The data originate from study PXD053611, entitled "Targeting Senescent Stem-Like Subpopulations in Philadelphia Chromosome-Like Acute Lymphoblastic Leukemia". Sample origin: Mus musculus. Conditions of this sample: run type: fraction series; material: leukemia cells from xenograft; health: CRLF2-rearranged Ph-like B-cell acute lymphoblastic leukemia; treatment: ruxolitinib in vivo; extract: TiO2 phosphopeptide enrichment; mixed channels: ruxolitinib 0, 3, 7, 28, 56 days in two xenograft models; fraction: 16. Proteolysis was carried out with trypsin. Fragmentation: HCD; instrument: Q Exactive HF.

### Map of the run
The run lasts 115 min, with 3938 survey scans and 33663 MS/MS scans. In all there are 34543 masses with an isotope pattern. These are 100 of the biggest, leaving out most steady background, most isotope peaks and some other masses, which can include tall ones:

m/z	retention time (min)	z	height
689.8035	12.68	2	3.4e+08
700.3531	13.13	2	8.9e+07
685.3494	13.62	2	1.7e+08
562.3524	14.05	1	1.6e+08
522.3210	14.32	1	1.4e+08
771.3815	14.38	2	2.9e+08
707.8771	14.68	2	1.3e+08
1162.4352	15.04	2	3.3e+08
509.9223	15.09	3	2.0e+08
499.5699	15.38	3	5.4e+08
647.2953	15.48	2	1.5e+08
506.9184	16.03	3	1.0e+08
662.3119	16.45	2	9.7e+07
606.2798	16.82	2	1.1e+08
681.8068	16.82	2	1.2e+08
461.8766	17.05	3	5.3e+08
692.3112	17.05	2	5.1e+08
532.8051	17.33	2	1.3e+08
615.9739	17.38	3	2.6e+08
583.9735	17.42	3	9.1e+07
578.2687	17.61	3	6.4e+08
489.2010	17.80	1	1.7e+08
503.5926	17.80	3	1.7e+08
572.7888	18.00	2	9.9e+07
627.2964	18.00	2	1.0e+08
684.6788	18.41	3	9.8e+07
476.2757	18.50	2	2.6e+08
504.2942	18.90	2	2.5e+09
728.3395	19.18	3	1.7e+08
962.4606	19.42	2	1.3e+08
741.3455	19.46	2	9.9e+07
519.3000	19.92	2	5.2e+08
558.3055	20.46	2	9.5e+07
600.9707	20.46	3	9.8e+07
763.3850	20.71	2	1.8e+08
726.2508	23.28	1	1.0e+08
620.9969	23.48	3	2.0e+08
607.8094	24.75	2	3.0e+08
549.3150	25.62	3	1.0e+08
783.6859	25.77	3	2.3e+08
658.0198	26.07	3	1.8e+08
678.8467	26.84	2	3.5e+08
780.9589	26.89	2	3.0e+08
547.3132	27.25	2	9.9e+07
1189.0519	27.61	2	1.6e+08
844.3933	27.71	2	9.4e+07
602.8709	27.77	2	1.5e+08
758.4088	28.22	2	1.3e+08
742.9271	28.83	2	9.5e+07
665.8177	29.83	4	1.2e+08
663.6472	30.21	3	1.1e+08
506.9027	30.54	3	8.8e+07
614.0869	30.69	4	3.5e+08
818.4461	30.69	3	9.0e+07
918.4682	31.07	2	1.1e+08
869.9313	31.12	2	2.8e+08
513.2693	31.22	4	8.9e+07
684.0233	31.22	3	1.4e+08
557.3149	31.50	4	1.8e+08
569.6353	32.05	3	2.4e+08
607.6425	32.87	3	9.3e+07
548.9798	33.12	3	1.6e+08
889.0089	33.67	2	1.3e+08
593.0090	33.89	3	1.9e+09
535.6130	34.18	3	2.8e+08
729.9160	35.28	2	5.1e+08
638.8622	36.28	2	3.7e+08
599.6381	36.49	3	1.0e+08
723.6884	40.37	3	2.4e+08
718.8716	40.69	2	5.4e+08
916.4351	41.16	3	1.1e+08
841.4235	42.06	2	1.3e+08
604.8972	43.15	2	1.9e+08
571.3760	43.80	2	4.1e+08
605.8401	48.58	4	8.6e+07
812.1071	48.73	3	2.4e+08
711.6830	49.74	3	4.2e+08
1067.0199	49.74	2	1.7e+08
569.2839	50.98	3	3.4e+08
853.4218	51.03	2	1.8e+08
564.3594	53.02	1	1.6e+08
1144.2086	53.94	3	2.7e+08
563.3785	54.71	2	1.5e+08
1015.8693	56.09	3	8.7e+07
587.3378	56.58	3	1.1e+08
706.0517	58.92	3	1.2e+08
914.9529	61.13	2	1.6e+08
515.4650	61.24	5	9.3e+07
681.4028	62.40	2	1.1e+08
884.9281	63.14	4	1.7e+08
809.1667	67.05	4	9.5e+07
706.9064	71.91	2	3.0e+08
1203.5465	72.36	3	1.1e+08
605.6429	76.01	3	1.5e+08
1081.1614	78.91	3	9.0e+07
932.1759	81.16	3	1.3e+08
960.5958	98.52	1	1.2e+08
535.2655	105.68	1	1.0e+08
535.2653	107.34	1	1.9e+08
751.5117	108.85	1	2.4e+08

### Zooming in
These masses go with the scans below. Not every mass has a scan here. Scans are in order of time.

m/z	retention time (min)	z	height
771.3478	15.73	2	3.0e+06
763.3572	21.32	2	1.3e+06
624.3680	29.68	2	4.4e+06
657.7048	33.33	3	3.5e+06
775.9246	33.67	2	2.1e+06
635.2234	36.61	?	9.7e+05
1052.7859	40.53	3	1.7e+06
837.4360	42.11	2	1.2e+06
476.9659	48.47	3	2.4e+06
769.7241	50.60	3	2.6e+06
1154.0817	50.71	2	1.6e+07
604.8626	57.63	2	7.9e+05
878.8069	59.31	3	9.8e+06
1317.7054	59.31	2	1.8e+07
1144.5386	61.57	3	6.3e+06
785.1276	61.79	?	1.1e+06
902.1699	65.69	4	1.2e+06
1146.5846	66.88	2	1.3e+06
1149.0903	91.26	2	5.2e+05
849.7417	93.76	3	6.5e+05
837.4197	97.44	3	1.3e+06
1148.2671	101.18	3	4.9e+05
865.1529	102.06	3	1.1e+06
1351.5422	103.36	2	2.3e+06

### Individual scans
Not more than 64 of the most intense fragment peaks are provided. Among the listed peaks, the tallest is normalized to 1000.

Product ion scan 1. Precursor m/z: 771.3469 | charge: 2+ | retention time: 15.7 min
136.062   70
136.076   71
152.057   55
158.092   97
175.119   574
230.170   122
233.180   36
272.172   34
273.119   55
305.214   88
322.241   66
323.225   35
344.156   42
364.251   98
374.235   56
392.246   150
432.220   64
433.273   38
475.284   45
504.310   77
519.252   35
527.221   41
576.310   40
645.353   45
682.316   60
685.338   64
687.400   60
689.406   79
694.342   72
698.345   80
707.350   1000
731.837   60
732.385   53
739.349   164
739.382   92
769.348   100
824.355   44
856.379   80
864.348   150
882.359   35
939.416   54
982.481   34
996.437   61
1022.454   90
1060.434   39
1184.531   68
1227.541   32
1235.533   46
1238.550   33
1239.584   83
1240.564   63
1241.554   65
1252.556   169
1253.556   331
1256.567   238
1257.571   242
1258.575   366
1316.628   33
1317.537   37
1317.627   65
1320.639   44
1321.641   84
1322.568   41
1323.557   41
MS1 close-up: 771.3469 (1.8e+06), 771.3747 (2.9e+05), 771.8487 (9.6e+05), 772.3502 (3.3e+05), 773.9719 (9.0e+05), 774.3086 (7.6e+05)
Shortlist:
- [+304.2071]-SM[+15.9949]M[+15.9949]SSYSAADR (confidence 0.99)
Explained peaks:
immonium Y 136.076
y_1-NH3+ 158.092
y_1+ 175.119
y_2-NH3+ 273.119
tag ion 305.214
y_3-NH3+ 344.156
a_1+ 364.251
b_1+ 392.246
y_4+ 432.220
b_2-CH4SO+ 475.284
y_5+ 519.252
y_6+ 682.316
parent-CH4SO++ 739.349
y_7+ 769.348
y_8+ 856.379
y_9-CH4SO+ 939.416
b_9+ 1252.556

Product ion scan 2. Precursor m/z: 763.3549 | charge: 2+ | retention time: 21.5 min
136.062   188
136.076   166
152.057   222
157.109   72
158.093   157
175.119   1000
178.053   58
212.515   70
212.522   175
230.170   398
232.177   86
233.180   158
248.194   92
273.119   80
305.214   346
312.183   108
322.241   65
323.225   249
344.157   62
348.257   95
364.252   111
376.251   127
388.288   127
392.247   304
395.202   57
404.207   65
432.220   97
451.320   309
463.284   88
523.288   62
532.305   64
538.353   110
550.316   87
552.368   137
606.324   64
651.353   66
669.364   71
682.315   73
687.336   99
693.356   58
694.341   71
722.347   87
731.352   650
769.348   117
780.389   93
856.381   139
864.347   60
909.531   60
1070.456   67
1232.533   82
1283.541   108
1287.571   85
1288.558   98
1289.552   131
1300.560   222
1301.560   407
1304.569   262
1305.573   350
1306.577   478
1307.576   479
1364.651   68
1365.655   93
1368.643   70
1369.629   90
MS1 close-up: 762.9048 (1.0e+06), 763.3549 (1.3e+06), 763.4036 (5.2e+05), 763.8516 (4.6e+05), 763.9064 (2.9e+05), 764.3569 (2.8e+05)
Against scan 1, the neutral mass is about 15.98 Da lighter. The peaks in common include that scan's b_1+, y_1+, y_4+, y_6+, y_7+ and y_8+.
Shortlist:
- [+304.2071]-SMM[+15.9949]SSYSAADR (confidence 0.95)
Explained peaks:
immonium Y 136.076
y_1-H2O+ 157.109
y_1-NH3+ 158.093
y_1+ 175.119
y_2-NH3+ 273.119
tag ion 305.214
y_3-NH3+ 344.157
a_1+ 364.252
b_1+ 392.247
y_4+ 432.220
b_2+ 523.288
b_3-CH4SO+ 606.324
y_6+ 682.315
b_4-CH4SO+ 693.356
parent-CH4SO++ 731.352
y_7+ 769.348
b_5-CH4SO+ 780.389
y_8+ 856.381
y_10-CH4SO+ 1070.456

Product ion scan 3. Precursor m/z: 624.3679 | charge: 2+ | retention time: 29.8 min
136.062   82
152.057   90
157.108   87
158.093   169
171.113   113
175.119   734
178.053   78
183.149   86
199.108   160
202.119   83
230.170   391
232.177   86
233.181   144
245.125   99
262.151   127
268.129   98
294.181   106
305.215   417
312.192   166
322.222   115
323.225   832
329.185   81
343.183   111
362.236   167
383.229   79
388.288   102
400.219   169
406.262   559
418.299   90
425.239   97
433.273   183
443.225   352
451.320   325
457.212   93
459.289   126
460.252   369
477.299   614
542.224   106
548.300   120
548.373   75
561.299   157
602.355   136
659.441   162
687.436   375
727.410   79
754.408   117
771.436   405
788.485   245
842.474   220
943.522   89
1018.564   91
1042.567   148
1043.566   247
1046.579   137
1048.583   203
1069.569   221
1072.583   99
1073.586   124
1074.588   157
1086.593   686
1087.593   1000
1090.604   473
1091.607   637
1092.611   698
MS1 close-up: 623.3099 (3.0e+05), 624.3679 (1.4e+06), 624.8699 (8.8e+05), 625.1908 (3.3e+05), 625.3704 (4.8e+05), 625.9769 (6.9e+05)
Shortlist:
- [+304.2071]-TAPLSTTPR (confidence 0.55)
Explained peaks:
y_1-H2O+ 157.108
y_1-NH3+ 158.093
y_1+ 175.119
tag ion 305.215
y_6-NH3++ 329.185
b_1+ 406.262
b_2-H2O+ 459.289
b_2+ 477.299
y_5+ 561.299
a_4+ 659.441
b_4+ 687.436
y_7-NH3+ 754.408
y_7+ 771.436
y_8+ 842.474

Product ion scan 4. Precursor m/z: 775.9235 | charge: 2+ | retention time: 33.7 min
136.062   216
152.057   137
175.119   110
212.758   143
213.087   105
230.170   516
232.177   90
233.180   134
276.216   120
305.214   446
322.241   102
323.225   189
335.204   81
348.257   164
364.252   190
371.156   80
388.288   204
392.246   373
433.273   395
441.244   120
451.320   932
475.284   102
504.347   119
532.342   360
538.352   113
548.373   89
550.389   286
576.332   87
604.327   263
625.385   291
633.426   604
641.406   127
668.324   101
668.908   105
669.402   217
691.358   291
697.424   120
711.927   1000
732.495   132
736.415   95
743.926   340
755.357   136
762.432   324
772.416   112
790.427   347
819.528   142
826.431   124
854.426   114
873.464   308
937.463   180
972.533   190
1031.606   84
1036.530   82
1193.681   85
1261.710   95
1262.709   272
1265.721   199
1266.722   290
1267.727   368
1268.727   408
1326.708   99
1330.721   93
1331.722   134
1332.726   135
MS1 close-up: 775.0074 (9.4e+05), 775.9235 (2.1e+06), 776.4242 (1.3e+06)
Shortlist:
- [+304.2071]-SM[+15.9949]ESVM[+15.9949]VK[+304.2071] (confidence 0.99)
Explained peaks:
tag ion 305.214
a_1+ 364.252
b_1+ 392.246
y_1+ 451.320
b_2-CH4SO+ 475.284
y_2+ 550.389
b_3-CH4SO+ 604.327
y_3-CH4SO+ 633.426
b_3+ 668.324
b_4-CH4SO+ 691.358
y_3+ 697.424
y_4-CH4SO+ 732.495
parent-CH4SO++ 743.926
b_4+ 755.357
b_5-CH4SO+ 790.427
y_5-CH4SO+ 819.528
a_5+ 826.431
b_5+ 854.426
b_6-CH4SO+ 937.463
b_7-CH4SO+ 1036.530

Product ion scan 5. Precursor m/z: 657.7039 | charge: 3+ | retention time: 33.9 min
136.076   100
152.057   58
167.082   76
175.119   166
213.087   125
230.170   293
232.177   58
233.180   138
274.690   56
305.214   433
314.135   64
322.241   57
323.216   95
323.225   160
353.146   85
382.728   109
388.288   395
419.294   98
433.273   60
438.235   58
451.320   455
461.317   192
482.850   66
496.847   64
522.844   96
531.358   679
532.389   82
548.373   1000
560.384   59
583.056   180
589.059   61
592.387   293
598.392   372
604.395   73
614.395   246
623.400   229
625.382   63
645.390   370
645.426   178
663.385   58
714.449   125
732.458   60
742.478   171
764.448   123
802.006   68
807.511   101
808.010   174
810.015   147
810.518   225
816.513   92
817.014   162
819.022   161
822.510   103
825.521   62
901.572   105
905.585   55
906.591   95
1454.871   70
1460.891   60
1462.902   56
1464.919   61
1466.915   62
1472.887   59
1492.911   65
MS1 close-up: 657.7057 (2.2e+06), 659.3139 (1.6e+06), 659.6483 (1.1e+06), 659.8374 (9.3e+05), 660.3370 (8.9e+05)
Shortlist: unidentified

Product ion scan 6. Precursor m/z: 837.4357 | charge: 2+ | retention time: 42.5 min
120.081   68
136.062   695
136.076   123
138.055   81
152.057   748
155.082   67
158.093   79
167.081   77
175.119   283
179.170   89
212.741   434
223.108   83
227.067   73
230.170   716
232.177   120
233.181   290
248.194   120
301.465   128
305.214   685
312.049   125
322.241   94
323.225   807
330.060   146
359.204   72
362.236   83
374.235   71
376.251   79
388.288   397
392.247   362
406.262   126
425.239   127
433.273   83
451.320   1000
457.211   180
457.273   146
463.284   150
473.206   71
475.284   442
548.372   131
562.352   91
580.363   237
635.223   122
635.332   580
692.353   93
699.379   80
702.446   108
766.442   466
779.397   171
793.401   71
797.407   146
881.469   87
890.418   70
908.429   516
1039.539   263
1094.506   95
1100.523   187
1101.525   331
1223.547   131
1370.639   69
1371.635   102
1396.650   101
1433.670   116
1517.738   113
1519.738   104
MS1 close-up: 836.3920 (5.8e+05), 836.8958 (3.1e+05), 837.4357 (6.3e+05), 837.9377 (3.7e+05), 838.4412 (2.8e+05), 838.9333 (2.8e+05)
Shortlist:
- [+304.2071]-SAGDGTDWEK[+304.2071] (confidence 0.99)
Explained peaks:
tag ion 305.214
b_1+ 392.247
y_1+ 451.320
b_2+ 463.284
y_2-H2O+ 562.352
y_2+ 580.363
b_4+ 635.332
b_5+ 692.353
y_3+ 766.442
b_6+ 793.401
y_4+ 881.469
b_7-H2O+ 890.418
b_7+ 908.429
y_6+ 1039.539
b_8+ 1094.506
b_9+ 1223.547

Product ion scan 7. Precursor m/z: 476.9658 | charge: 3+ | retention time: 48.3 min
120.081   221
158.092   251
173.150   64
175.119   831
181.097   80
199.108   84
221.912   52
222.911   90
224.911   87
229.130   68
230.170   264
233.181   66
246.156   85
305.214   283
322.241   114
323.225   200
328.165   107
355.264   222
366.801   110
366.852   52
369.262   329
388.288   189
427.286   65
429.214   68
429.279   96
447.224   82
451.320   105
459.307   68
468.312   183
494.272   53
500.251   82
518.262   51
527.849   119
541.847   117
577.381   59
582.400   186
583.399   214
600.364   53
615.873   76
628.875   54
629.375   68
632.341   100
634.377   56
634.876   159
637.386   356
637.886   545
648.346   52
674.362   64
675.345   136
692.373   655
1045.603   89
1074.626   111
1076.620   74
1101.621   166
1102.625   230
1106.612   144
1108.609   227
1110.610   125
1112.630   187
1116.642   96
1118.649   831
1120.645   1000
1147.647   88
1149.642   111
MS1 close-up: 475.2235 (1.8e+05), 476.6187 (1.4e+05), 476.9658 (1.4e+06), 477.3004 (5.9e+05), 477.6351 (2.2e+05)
Shortlist:
- [+304.2071]-K[+304.2071]PTFTAR (confidence 0.80)
Explained peaks:
immonium F 120.081
y_1-NH3+ 158.092
y_1+ 175.119
y_2-NH3+ 229.130
y_2+ 246.156
tag ion 305.214
b_1++ 369.262
internal PTFT 447.224
b_3-H2O++ 459.307
b_3++ 468.312
y_4+ 494.272
internal PTFTA 518.262
b_4++ 541.847
y_6-H2O+ 674.362
y_6-NH3+ 675.345
y_6+ 692.373

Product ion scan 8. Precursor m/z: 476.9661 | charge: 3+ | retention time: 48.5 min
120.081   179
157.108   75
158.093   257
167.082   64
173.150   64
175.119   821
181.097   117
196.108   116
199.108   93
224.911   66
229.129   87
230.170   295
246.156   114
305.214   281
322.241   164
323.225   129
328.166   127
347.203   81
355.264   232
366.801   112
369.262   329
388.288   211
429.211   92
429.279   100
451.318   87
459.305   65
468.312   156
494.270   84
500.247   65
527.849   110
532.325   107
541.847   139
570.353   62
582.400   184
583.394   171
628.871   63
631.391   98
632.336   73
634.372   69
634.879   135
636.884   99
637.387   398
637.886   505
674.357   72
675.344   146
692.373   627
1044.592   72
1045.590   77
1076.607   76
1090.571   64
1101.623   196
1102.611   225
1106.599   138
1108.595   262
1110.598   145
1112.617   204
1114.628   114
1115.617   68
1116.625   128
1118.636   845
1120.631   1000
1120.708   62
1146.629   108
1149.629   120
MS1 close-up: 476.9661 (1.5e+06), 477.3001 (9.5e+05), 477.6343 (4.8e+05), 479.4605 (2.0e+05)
Shortlist:
- [+304.2071]-K[+304.2071]PTFTAR (confidence 0.80)
Explained peaks:
immonium F 120.081
y_1-H2O+ 157.108
y_1-NH3+ 158.093
y_1+ 175.119
y_2-NH3+ 229.129
y_2+ 246.156
tag ion 305.214
y_3+ 347.203
b_1++ 369.262
b_3-H2O++ 459.305
b_3++ 468.312
y_4+ 494.270
b_4++ 541.847
y_6-H2O+ 674.357
y_6-NH3+ 675.344
y_6+ 692.373

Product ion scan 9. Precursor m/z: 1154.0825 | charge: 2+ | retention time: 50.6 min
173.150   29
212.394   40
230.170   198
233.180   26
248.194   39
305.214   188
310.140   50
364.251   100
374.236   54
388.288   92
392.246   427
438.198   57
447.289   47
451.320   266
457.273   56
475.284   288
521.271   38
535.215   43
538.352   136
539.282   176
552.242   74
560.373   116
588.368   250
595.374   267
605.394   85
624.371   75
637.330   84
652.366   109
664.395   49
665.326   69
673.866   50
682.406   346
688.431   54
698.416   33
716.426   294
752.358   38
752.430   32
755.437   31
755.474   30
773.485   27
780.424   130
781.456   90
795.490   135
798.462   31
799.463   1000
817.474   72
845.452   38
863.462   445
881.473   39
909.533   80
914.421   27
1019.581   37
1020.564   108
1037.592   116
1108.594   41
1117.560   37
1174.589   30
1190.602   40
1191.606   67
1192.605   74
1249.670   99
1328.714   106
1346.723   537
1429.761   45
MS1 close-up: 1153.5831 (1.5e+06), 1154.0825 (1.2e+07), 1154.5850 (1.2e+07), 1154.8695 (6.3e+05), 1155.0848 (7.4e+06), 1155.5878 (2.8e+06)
Shortlist:
- [+304.2071]-SM[+15.9949]LQT[+79.9663]PPDQNLSGSK[+304.2071] (confidence 0.99)
Explained peaks:
tag ion 305.214
internal PPD 310.140
a_1+ 364.251
b_1+ 392.246
internal PPDQ 438.198
y_1+ 451.320
b_2-CH4SO+ 475.284
b_2-H2O+ 521.271
y_2+ 538.352
b_2+ 539.282
internal PPDQN 552.242
b_3-CH4SO+ 588.368
y_3+ 595.374
a_3+ 624.371
b_3+ 652.366
y_4-H2O+ 664.395
internal PPDQNL 665.326
y_10++ 673.866
y_4+ 682.406
b_4-CH4SO+ 716.426
a_4+ 752.430
b_4+ 780.424
y_5+ 795.490
b_5-H3PO4+ 863.462
y_6+ 909.533
y_7-H2O+ 1019.581
y_7-NH3+ 1020.564
y_7+ 1037.592
y_9+ 1249.670
y_10-H2O+ 1328.714
y_10+ 1346.723
y_11-H3PO4+ 1429.761

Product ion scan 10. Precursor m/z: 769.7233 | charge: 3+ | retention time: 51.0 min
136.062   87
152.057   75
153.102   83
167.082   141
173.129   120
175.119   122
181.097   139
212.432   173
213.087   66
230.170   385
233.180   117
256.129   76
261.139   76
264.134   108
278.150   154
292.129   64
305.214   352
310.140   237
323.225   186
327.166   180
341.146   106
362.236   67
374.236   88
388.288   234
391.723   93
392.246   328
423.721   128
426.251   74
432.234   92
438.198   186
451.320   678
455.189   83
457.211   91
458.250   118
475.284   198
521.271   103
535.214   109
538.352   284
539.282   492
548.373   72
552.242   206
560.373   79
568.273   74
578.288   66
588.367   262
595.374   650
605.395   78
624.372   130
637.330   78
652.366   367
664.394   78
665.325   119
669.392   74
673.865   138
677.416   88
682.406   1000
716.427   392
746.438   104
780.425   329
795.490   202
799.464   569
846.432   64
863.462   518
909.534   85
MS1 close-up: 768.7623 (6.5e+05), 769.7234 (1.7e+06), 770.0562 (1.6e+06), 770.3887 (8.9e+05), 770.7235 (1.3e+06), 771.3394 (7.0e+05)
Same neutral mass as scan 9, at another charge and at about the same time. Shared peaks include that scan's b_4+, y_1+, y_2+, y_3+, y_4+, y_5+, y_6+ and y_10++.
Shortlist:
- [+304.2071]-SM[+15.9949]LQT[+79.9663]PPDQNLSGSK[+304.2071] (confidence 0.99)
Explained peaks:
internal PD 213.087
tag ion 305.214
internal PPD 310.140
internal PDQ 341.146
b_1+ 392.246
internal PPDQ 438.198
y_1+ 451.320
internal PDQN 455.189
b_2-CH4SO+ 475.284
b_2-H2O+ 521.271
y_2+ 538.352
b_2+ 539.282
internal PPDQN 552.242
internal PDQNL 568.273
b_3-CH4SO+ 588.367
y_3+ 595.374
a_3+ 624.372
b_3+ 652.366
y_4-H2O+ 664.394
internal PPDQNL 665.325
y_10++ 673.865
y_4+ 682.406
b_4-CH4SO+ 716.427
b_4+ 780.425
y_5+ 795.490
b_5-H3PO4+ 863.462
y_6+ 909.534

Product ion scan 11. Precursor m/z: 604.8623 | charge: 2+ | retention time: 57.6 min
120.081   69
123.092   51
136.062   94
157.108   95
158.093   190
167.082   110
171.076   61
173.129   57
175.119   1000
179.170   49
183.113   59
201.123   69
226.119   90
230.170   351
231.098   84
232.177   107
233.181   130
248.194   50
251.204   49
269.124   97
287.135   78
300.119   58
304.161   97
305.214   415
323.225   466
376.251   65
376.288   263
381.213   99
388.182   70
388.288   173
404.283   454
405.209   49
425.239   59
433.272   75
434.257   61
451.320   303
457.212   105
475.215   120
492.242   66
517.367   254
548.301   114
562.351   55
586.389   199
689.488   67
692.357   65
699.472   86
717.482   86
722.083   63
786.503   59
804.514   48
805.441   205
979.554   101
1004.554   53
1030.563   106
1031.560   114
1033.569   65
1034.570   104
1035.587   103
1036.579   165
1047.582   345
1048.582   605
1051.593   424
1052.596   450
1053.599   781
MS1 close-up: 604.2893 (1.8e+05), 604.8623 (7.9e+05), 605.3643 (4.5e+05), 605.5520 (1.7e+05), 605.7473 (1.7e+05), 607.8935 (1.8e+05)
Shortlist:
- [+304.2071]-VLSISTER (confidence 0.99)
Explained peaks:
y_1-H2O+ 157.108
y_1-NH3+ 158.093
y_1+ 175.119
y_2-NH3+ 287.135
y_2+ 304.161
tag ion 305.214
a_1+ 376.288
y_3-NH3+ 388.182
b_1+ 404.283
y_3+ 405.209
y_4-NH3+ 475.215
y_4+ 492.242
b_2+ 517.367
b_3-H2O+ 586.389
a_4+ 689.488
y_6+ 692.357
b_4-H2O+ 699.472
b_4+ 717.482
b_5-H2O+ 786.503
b_5+ 804.514
y_7+ 805.441

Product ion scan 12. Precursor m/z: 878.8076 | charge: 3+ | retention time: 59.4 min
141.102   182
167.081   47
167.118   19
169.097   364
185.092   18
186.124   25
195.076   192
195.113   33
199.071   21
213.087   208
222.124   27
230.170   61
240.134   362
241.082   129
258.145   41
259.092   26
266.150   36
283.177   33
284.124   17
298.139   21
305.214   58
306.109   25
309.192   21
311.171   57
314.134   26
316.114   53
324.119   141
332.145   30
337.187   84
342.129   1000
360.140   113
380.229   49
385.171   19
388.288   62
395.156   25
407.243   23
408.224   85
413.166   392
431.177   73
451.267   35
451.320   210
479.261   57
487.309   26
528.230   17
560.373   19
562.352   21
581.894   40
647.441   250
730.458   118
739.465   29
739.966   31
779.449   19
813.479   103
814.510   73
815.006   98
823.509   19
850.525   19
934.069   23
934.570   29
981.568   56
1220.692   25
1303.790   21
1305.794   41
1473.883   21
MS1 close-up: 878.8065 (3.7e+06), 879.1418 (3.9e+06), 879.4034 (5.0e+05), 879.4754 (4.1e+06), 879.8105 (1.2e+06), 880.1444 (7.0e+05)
Shortlist:
- [+42.0106]-SETAPAAPAAPAPAEK[+304.2071]T[+79.9663]PVK[+304.2071] (confidence 0.99)
Explained peaks:
internal AP-CO 141.102
internal AP 169.097
internal APA 240.134
b_2-H2O+ 241.082
b_2+ 259.092
internal PAP 266.150
internal PAE 298.139
tag ion 305.214
internal APAA 311.171
a_3+ 332.145
internal PAAP 337.187
b_3-H2O+ 342.129
b_3+ 360.140
internal PAAPA 408.224
b_4-H2O+ 413.166
b_4+ 431.177
y_1+ 451.320
internal PAAPAA 479.261
b_5+ 528.230
internal EK[+304.2071] 562.352
y_5-H3PO4++ 581.894
y_3+ 647.441
y_8-H3PO4++ 730.458
y_8++ 779.449
y_10-H3PO4++ 814.510
y_10-H3PO4++ isotope 815.006
y_13-H3PO4++ 934.069
y_13-H3PO4++ isotope 934.570

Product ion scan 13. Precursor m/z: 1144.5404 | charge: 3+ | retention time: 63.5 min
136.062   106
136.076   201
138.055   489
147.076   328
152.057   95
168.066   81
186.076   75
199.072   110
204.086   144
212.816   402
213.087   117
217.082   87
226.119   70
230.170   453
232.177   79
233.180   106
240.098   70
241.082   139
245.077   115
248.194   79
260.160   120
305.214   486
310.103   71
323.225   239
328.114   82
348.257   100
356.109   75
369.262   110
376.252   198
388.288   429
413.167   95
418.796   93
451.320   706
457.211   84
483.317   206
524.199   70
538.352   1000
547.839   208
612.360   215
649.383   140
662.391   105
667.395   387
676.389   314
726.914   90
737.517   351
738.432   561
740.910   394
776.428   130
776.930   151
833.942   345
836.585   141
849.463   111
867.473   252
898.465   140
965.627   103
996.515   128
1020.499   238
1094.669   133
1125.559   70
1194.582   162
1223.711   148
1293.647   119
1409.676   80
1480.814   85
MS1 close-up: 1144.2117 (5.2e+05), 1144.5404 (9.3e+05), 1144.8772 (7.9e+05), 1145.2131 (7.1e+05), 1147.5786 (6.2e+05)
Shortlist: none found

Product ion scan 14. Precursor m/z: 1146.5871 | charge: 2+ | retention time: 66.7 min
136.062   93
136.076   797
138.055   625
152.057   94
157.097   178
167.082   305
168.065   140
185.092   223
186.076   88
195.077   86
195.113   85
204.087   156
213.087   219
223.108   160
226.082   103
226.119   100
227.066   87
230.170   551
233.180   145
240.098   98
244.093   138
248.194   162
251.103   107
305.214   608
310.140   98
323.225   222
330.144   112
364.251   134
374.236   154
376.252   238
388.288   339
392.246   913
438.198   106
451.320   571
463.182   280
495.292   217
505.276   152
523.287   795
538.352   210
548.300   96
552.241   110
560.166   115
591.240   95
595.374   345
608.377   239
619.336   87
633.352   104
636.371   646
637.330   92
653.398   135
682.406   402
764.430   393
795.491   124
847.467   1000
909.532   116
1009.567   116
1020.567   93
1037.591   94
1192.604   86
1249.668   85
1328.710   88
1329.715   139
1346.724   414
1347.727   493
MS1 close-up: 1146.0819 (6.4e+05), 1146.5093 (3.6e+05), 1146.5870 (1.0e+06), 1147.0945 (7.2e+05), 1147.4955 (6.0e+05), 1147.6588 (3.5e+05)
Shortlist:
- [+304.2071]-SMLQT[+79.9663]PPDQNLSGSK[+304.2071] with an M+1 precursor (confidence 0.99)
Explained peaks:
internal PD-CO 185.092
internal PP 195.113
internal PD 213.087
internal DQ 244.093
tag ion 305.214
internal PPD 310.140
a_1+ 364.251
b_1+ 392.246
internal PPDQ 438.198
y_1+ 451.320
a_2+ 495.292
b_2-H2O+ 505.276
b_2+ 523.287
y_2+ 538.352
internal PPDQN 552.241
y_3+ 595.374
a_3+ 608.377
b_3+ 636.371
y_4+ 682.406
b_4+ 764.430
y_5+ 795.491
b_5-H3PO4+ 847.467
y_6+ 909.532
y_7-NH3+ 1020.567
y_7+ 1037.591
y_9+ 1249.668
y_10-H2O+ 1328.710
y_10-H2O+ isotope 1329.715
y_10+ 1346.724
y_10+ isotope 1347.727

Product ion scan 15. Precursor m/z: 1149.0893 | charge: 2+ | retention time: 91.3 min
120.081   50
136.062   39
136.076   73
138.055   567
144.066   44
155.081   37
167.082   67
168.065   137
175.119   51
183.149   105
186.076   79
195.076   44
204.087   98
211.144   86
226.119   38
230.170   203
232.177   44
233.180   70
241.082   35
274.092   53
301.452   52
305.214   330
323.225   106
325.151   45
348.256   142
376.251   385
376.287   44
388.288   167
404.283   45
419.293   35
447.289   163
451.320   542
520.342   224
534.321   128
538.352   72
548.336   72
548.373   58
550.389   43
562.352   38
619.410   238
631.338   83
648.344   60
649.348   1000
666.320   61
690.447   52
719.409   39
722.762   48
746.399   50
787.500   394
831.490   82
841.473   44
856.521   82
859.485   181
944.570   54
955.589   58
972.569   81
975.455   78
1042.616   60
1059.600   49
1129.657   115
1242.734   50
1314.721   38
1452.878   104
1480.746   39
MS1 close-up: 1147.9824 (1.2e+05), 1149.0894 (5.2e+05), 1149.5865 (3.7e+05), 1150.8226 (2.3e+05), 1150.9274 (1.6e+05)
Shortlist:
- [+304.2071]-AASDPLLSSVS[+79.9663]PAVS[+79.9663]K[+304.2071] (confidence 0.55)
- [+304.2071]-AASDPLLSS[+79.9663]VSPAVS[+79.9663]K[+304.2071] (confidence 0.40)
Too few site-determining ions to place the modification firmly.
Explained peaks (first sequence):
internal PL-CO 183.149
internal PL 211.144
tag ion 305.214
a_1+ 348.256
b_1+ 376.251
a_2+ 419.293
b_2+ 447.289
y_1+ 451.320
y_2-H3PO4+ 520.342
b_3+ 534.321
y_3-H3PO4+ 619.410
b_4-H2O+ 631.338
b_4+ 649.348
y_4-H3PO4+ 690.447
b_5+ 746.399
y_5-H3PO4+ 787.500
a_6+ 831.490
b_6-H2O+ 841.473
b_6+ 859.485
a_7+ 944.570
b_7+ 972.569
b_8+ 1059.600
b_11-H3PO4+ 1314.721

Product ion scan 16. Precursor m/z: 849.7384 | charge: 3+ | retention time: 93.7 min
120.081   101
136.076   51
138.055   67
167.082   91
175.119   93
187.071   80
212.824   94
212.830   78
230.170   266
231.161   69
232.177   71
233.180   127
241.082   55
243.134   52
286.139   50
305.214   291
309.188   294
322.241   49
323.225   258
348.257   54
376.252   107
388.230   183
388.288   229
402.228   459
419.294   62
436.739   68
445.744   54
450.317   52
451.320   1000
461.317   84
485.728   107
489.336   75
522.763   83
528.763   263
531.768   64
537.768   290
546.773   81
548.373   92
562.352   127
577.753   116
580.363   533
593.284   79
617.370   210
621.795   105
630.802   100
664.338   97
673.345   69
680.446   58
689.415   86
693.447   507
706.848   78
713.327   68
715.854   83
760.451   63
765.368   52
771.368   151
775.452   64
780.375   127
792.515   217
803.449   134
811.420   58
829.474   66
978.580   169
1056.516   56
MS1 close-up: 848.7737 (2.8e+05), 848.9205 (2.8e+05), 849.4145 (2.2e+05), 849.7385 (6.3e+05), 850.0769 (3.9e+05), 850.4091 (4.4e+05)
Shortlist:
- [+304.2071]-RSS[+79.9663]WSS[+79.9663]DEGIGEVLEK[+304.2071] (confidence 0.45)
- [+304.2071]-RSS[+79.9663]WS[+79.9663]SDEGIGEVLEK[+304.2071] (confidence 0.30)
- [+304.2071]-RS[+79.9663]SWSS[+79.9663]DEGIGEVLEK[+304.2071] (confidence 0.15)
- [+304.2071]-RS[+79.9663]SWS[+79.9663]SDEGIGEVLEK[+304.2071] (confidence 0.10)
Too few site-determining ions to place the modification firmly.
Explained peaks (first sequence):
internal EG 187.071
b_1++ 231.161
internal LE 243.134
internal GEV 286.139
tag ion 305.214
b_3-H3PO4++ 309.188
b_4-H3PO4++ 402.228
b_5-H3PO4++ 445.744
y_1+ 451.320
b_1+ 461.317
b_5-H2O++ 485.728
y_2-H2O+ 562.352
y_2+ 580.363
b_3-H3PO4+ 617.370
y_3+ 693.447
y_11-H2O++ 771.368
y_11++ 780.375
y_4+ 792.515
b_4-H3PO4+ 803.449
y_6+ 978.580

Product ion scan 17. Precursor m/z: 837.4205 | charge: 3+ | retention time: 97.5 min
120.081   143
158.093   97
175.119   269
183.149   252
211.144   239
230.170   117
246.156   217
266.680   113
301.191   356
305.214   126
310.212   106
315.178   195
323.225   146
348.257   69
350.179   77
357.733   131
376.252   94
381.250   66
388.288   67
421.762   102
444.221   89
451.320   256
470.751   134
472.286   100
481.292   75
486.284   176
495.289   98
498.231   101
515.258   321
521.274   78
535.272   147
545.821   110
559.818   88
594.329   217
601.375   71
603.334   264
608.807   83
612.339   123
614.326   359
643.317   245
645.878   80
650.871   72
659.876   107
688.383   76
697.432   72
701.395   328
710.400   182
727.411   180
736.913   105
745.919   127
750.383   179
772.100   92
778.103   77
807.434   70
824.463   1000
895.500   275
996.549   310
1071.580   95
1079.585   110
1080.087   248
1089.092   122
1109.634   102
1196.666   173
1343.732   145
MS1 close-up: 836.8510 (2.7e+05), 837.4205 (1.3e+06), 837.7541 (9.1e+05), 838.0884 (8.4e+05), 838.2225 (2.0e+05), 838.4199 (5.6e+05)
Shortlist:
- [+304.2071]-ARS[+79.9663]IQEFSLTAPLVAES[+79.9663]AR (confidence 0.99)
Explained peaks:
immonium F 120.081
y_1-NH3+ 158.093
y_1+ 175.119
internal PL-CO 183.149
internal PL 211.144
y_2+ 246.156
b_2++ 266.680
b_3-H3PO4++ 301.191
tag ion 305.214
internal PLV 310.212
y_3-H3PO4+ 315.178
a_1+ 348.257
b_3++ 350.179
b_4-H3PO4++ 357.733
b_1+ 376.252
internal APLV 381.250
b_5-H3PO4++ 421.762
y_4-H3PO4+ 444.221
b_5++ 470.751
b_6-H3PO4++ 486.284
y_5-H3PO4+ 515.258
b_6++ 535.272
b_7-H3PO4++ 559.818
b_3-H3PO4+ 601.375
b_8-H3PO4++ 603.334
b_7++ 608.807
y_6-H3PO4+ 614.326
b_8-H2O++ 643.317
b_9-H3PO4++ 659.876
b_10-H3PO4++ 710.400
y_7-H3PO4+ 727.411
b_11-H3PO4++ 745.919
b_10-H2O++ 750.383
y_8-H3PO4+ 824.463
y_9-H3PO4+ 895.500
y_10-H3PO4+ 996.549
y_11-H3PO4+ 1109.634
y_12-H3PO4+ 1196.666
y_13-H3PO4+ 1343.732

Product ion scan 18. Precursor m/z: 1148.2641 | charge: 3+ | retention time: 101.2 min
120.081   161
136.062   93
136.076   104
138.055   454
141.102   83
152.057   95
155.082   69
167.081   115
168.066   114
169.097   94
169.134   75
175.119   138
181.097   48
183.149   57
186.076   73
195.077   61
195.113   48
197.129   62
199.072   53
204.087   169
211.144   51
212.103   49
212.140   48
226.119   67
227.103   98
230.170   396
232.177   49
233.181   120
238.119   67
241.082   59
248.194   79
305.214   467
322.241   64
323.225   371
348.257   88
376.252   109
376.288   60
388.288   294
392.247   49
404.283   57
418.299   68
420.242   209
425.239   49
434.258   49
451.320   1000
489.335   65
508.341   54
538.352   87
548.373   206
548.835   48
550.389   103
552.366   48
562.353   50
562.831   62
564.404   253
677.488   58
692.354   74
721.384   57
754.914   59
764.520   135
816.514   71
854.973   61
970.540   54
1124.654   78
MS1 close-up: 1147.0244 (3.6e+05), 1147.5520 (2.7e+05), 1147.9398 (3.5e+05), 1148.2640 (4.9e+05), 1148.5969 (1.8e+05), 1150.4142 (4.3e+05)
Shortlist:
- [+304.2071]-DSGQK[+304.2071]PASESLVDETS[+79.9663]DIESLLK[+304.2071] with an M+2 precursor (confidence 0.55)
- [+304.2071]-DSGQK[+304.2071]PASESLVDET[+79.9663]SDIESLLK[+304.2071] with an M+2 precursor (confidence 0.25)
Too few site-determining ions to place the modification firmly.
Explained peaks (first sequence):
tag ion 305.214
a_1+ 392.247
b_1+ 420.242
y_1+ 451.320
b_5++ 562.831
y_2+ 564.404
y_3+ 677.488
b_4+ 692.354
b_9++ 754.914
y_4+ 764.520
b_11++ 854.973
b_5+ 1124.654

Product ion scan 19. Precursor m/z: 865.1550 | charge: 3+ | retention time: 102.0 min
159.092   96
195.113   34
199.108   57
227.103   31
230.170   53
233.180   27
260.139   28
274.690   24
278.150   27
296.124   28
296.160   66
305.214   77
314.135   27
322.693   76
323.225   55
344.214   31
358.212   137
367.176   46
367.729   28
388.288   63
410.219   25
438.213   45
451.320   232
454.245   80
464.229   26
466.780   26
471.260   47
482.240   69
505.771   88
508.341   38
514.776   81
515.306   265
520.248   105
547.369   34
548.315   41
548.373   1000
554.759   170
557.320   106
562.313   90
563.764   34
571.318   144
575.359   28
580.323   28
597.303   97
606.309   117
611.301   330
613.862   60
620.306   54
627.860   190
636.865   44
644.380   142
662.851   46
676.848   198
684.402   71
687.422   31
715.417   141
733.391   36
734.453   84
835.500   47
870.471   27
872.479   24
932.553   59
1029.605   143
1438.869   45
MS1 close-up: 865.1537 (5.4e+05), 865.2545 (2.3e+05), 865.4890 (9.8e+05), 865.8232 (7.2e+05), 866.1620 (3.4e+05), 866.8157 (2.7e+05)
Shortlist:
- [+304.2071]-RNS[+79.9663]APESILLVPPTWPK[+304.2071] (confidence 0.99)
Explained peaks:
immonium W 159.092
internal PP 195.113
internal PT 199.108
internal PE 227.103
y_2++ 274.690
internal PPT-H2O 278.150
internal PES-H2O 296.124
internal PPT 296.160
tag ion 305.214
internal PES 314.135
b_3-H3PO4++ 322.693
b_4-H3PO4++ 358.212
y_3++ 367.729
y_1+ 451.320
y_5++ 466.780
b_6-H3PO4++ 471.260
internal PPTW 482.240
b_7-H3PO4++ 514.776
y_6++ 515.306
b_6++ 520.248
a_2+ 547.369
y_2+ 548.373
b_7-H2O++ 554.759
b_7++ 563.764
b_8-H3PO4++ 571.318
b_2+ 575.359
b_8-H2O++ 611.301
b_8++ 620.306
b_9-H3PO4++ 627.860
b_3-H3PO4+ 644.380
b_9++ 676.848
b_10-H3PO4++ 684.402
b_4-H3PO4+ 715.417
b_10++ 733.391
y_3+ 734.453
y_4+ 835.500
y_5+ 932.553
y_6+ 1029.605

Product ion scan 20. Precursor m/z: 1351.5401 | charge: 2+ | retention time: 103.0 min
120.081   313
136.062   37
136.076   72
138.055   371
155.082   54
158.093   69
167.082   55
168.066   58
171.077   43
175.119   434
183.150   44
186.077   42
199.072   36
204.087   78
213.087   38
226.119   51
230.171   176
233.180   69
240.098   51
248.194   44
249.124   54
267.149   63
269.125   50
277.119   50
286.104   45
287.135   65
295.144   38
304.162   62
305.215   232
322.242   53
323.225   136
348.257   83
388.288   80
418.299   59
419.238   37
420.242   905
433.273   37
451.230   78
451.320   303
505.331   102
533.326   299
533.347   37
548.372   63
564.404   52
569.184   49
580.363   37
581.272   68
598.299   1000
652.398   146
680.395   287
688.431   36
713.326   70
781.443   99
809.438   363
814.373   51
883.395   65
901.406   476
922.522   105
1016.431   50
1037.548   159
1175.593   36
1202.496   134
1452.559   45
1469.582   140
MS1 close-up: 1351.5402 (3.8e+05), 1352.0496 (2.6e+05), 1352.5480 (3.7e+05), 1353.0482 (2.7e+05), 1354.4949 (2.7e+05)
Shortlist:
- [+304.2071]-DLFELDS[+79.9663]S[+79.9663]EGEDSTDFFER (confidence 0.99)
Explained peaks:
immonium F 120.081
y_1-NH3+ 158.093
y_1+ 175.119
internal FE-CO 249.124
internal FF-CO 267.149
internal FE 277.119
y_2-NH3+ 287.135
internal FF 295.144
y_2+ 304.162
tag ion 305.215
b_1+ 420.242
y_3+ 451.230
a_2+ 505.331
b_2+ 533.326
y_4-NH3+ 581.272
y_4+ 598.299
a_3+ 652.398
b_3+ 680.395
y_5+ 713.326
a_4+ 781.443
b_4+ 809.438
y_6+ 814.373
y_7-H2O+ 883.395
y_7+ 901.406
b_5+ 922.522
y_8+ 1016.431
b_6+ 1037.548
y_10+ 1202.496

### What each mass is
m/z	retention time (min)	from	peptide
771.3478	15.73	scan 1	[+304.2071]-SM[+15.9949]M[+15.9949]SSYSAADR
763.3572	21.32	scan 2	[+304.2071]-SMM[+15.9949]SSYSAADR
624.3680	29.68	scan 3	[+304.2071]-TAPLSTTPR (uncertain)
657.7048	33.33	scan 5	no label
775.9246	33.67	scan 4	[+304.2071]-SM[+15.9949]ESVM[+15.9949]VK[+304.2071]
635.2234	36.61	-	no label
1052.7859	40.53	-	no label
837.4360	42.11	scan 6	[+304.2071]-SAGDGTDWEK[+304.2071]
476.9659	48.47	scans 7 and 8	[+304.2071]-K[+304.2071]PTFTAR (uncertain)
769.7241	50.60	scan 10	[+304.2071]-SM[+15.9949]LQT[+79.9663]PPDQNLSGSK[+304.2071]
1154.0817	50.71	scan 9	[+304.2071]-SM[+15.9949]LQT[+79.9663]PPDQNLSGSK[+304.2071]
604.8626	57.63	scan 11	[+304.2071]-VLSISTER
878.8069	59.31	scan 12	[+42.0106]-SETAPAAPAAPAPAEK[+304.2071]T[+79.9663]PVK[+304.2071]
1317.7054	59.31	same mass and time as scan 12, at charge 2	[+42.0106]-SETAPAAPAAPAPAEK[+304.2071]T[+79.9663]PVK[+304.2071]
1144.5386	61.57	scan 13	no label
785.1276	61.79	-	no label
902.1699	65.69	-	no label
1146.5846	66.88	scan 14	[+304.2071]-SMLQT[+79.9663]PPDQNLSGSK[+304.2071] with an M+1 precursor
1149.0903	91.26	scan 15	[+304.2071]-AASDPLLSSVS[+79.9663]PAVS[+79.9663]K[+304.2071] (site uncertain)
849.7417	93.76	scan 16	[+304.2071]-RSS[+79.9663]WSS[+79.9663]DEGIGEVLEK[+304.2071] (site uncertain)
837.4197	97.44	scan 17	[+304.2071]-ARS[+79.9663]IQEFSLTAPLVAES[+79.9663]AR
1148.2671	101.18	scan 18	[+304.2071]-DSGQK[+304.2071]PASESLVDETS[+79.9663]DIESLLK[+304.2071] with an M+2 precursor (site uncertain)
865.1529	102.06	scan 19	[+304.2071]-RNS[+79.9663]APESILLVPPTWPK[+304.2071]
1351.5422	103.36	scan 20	[+304.2071]-DLFELDS[+79.9663]S[+79.9663]EGEDSTDFFER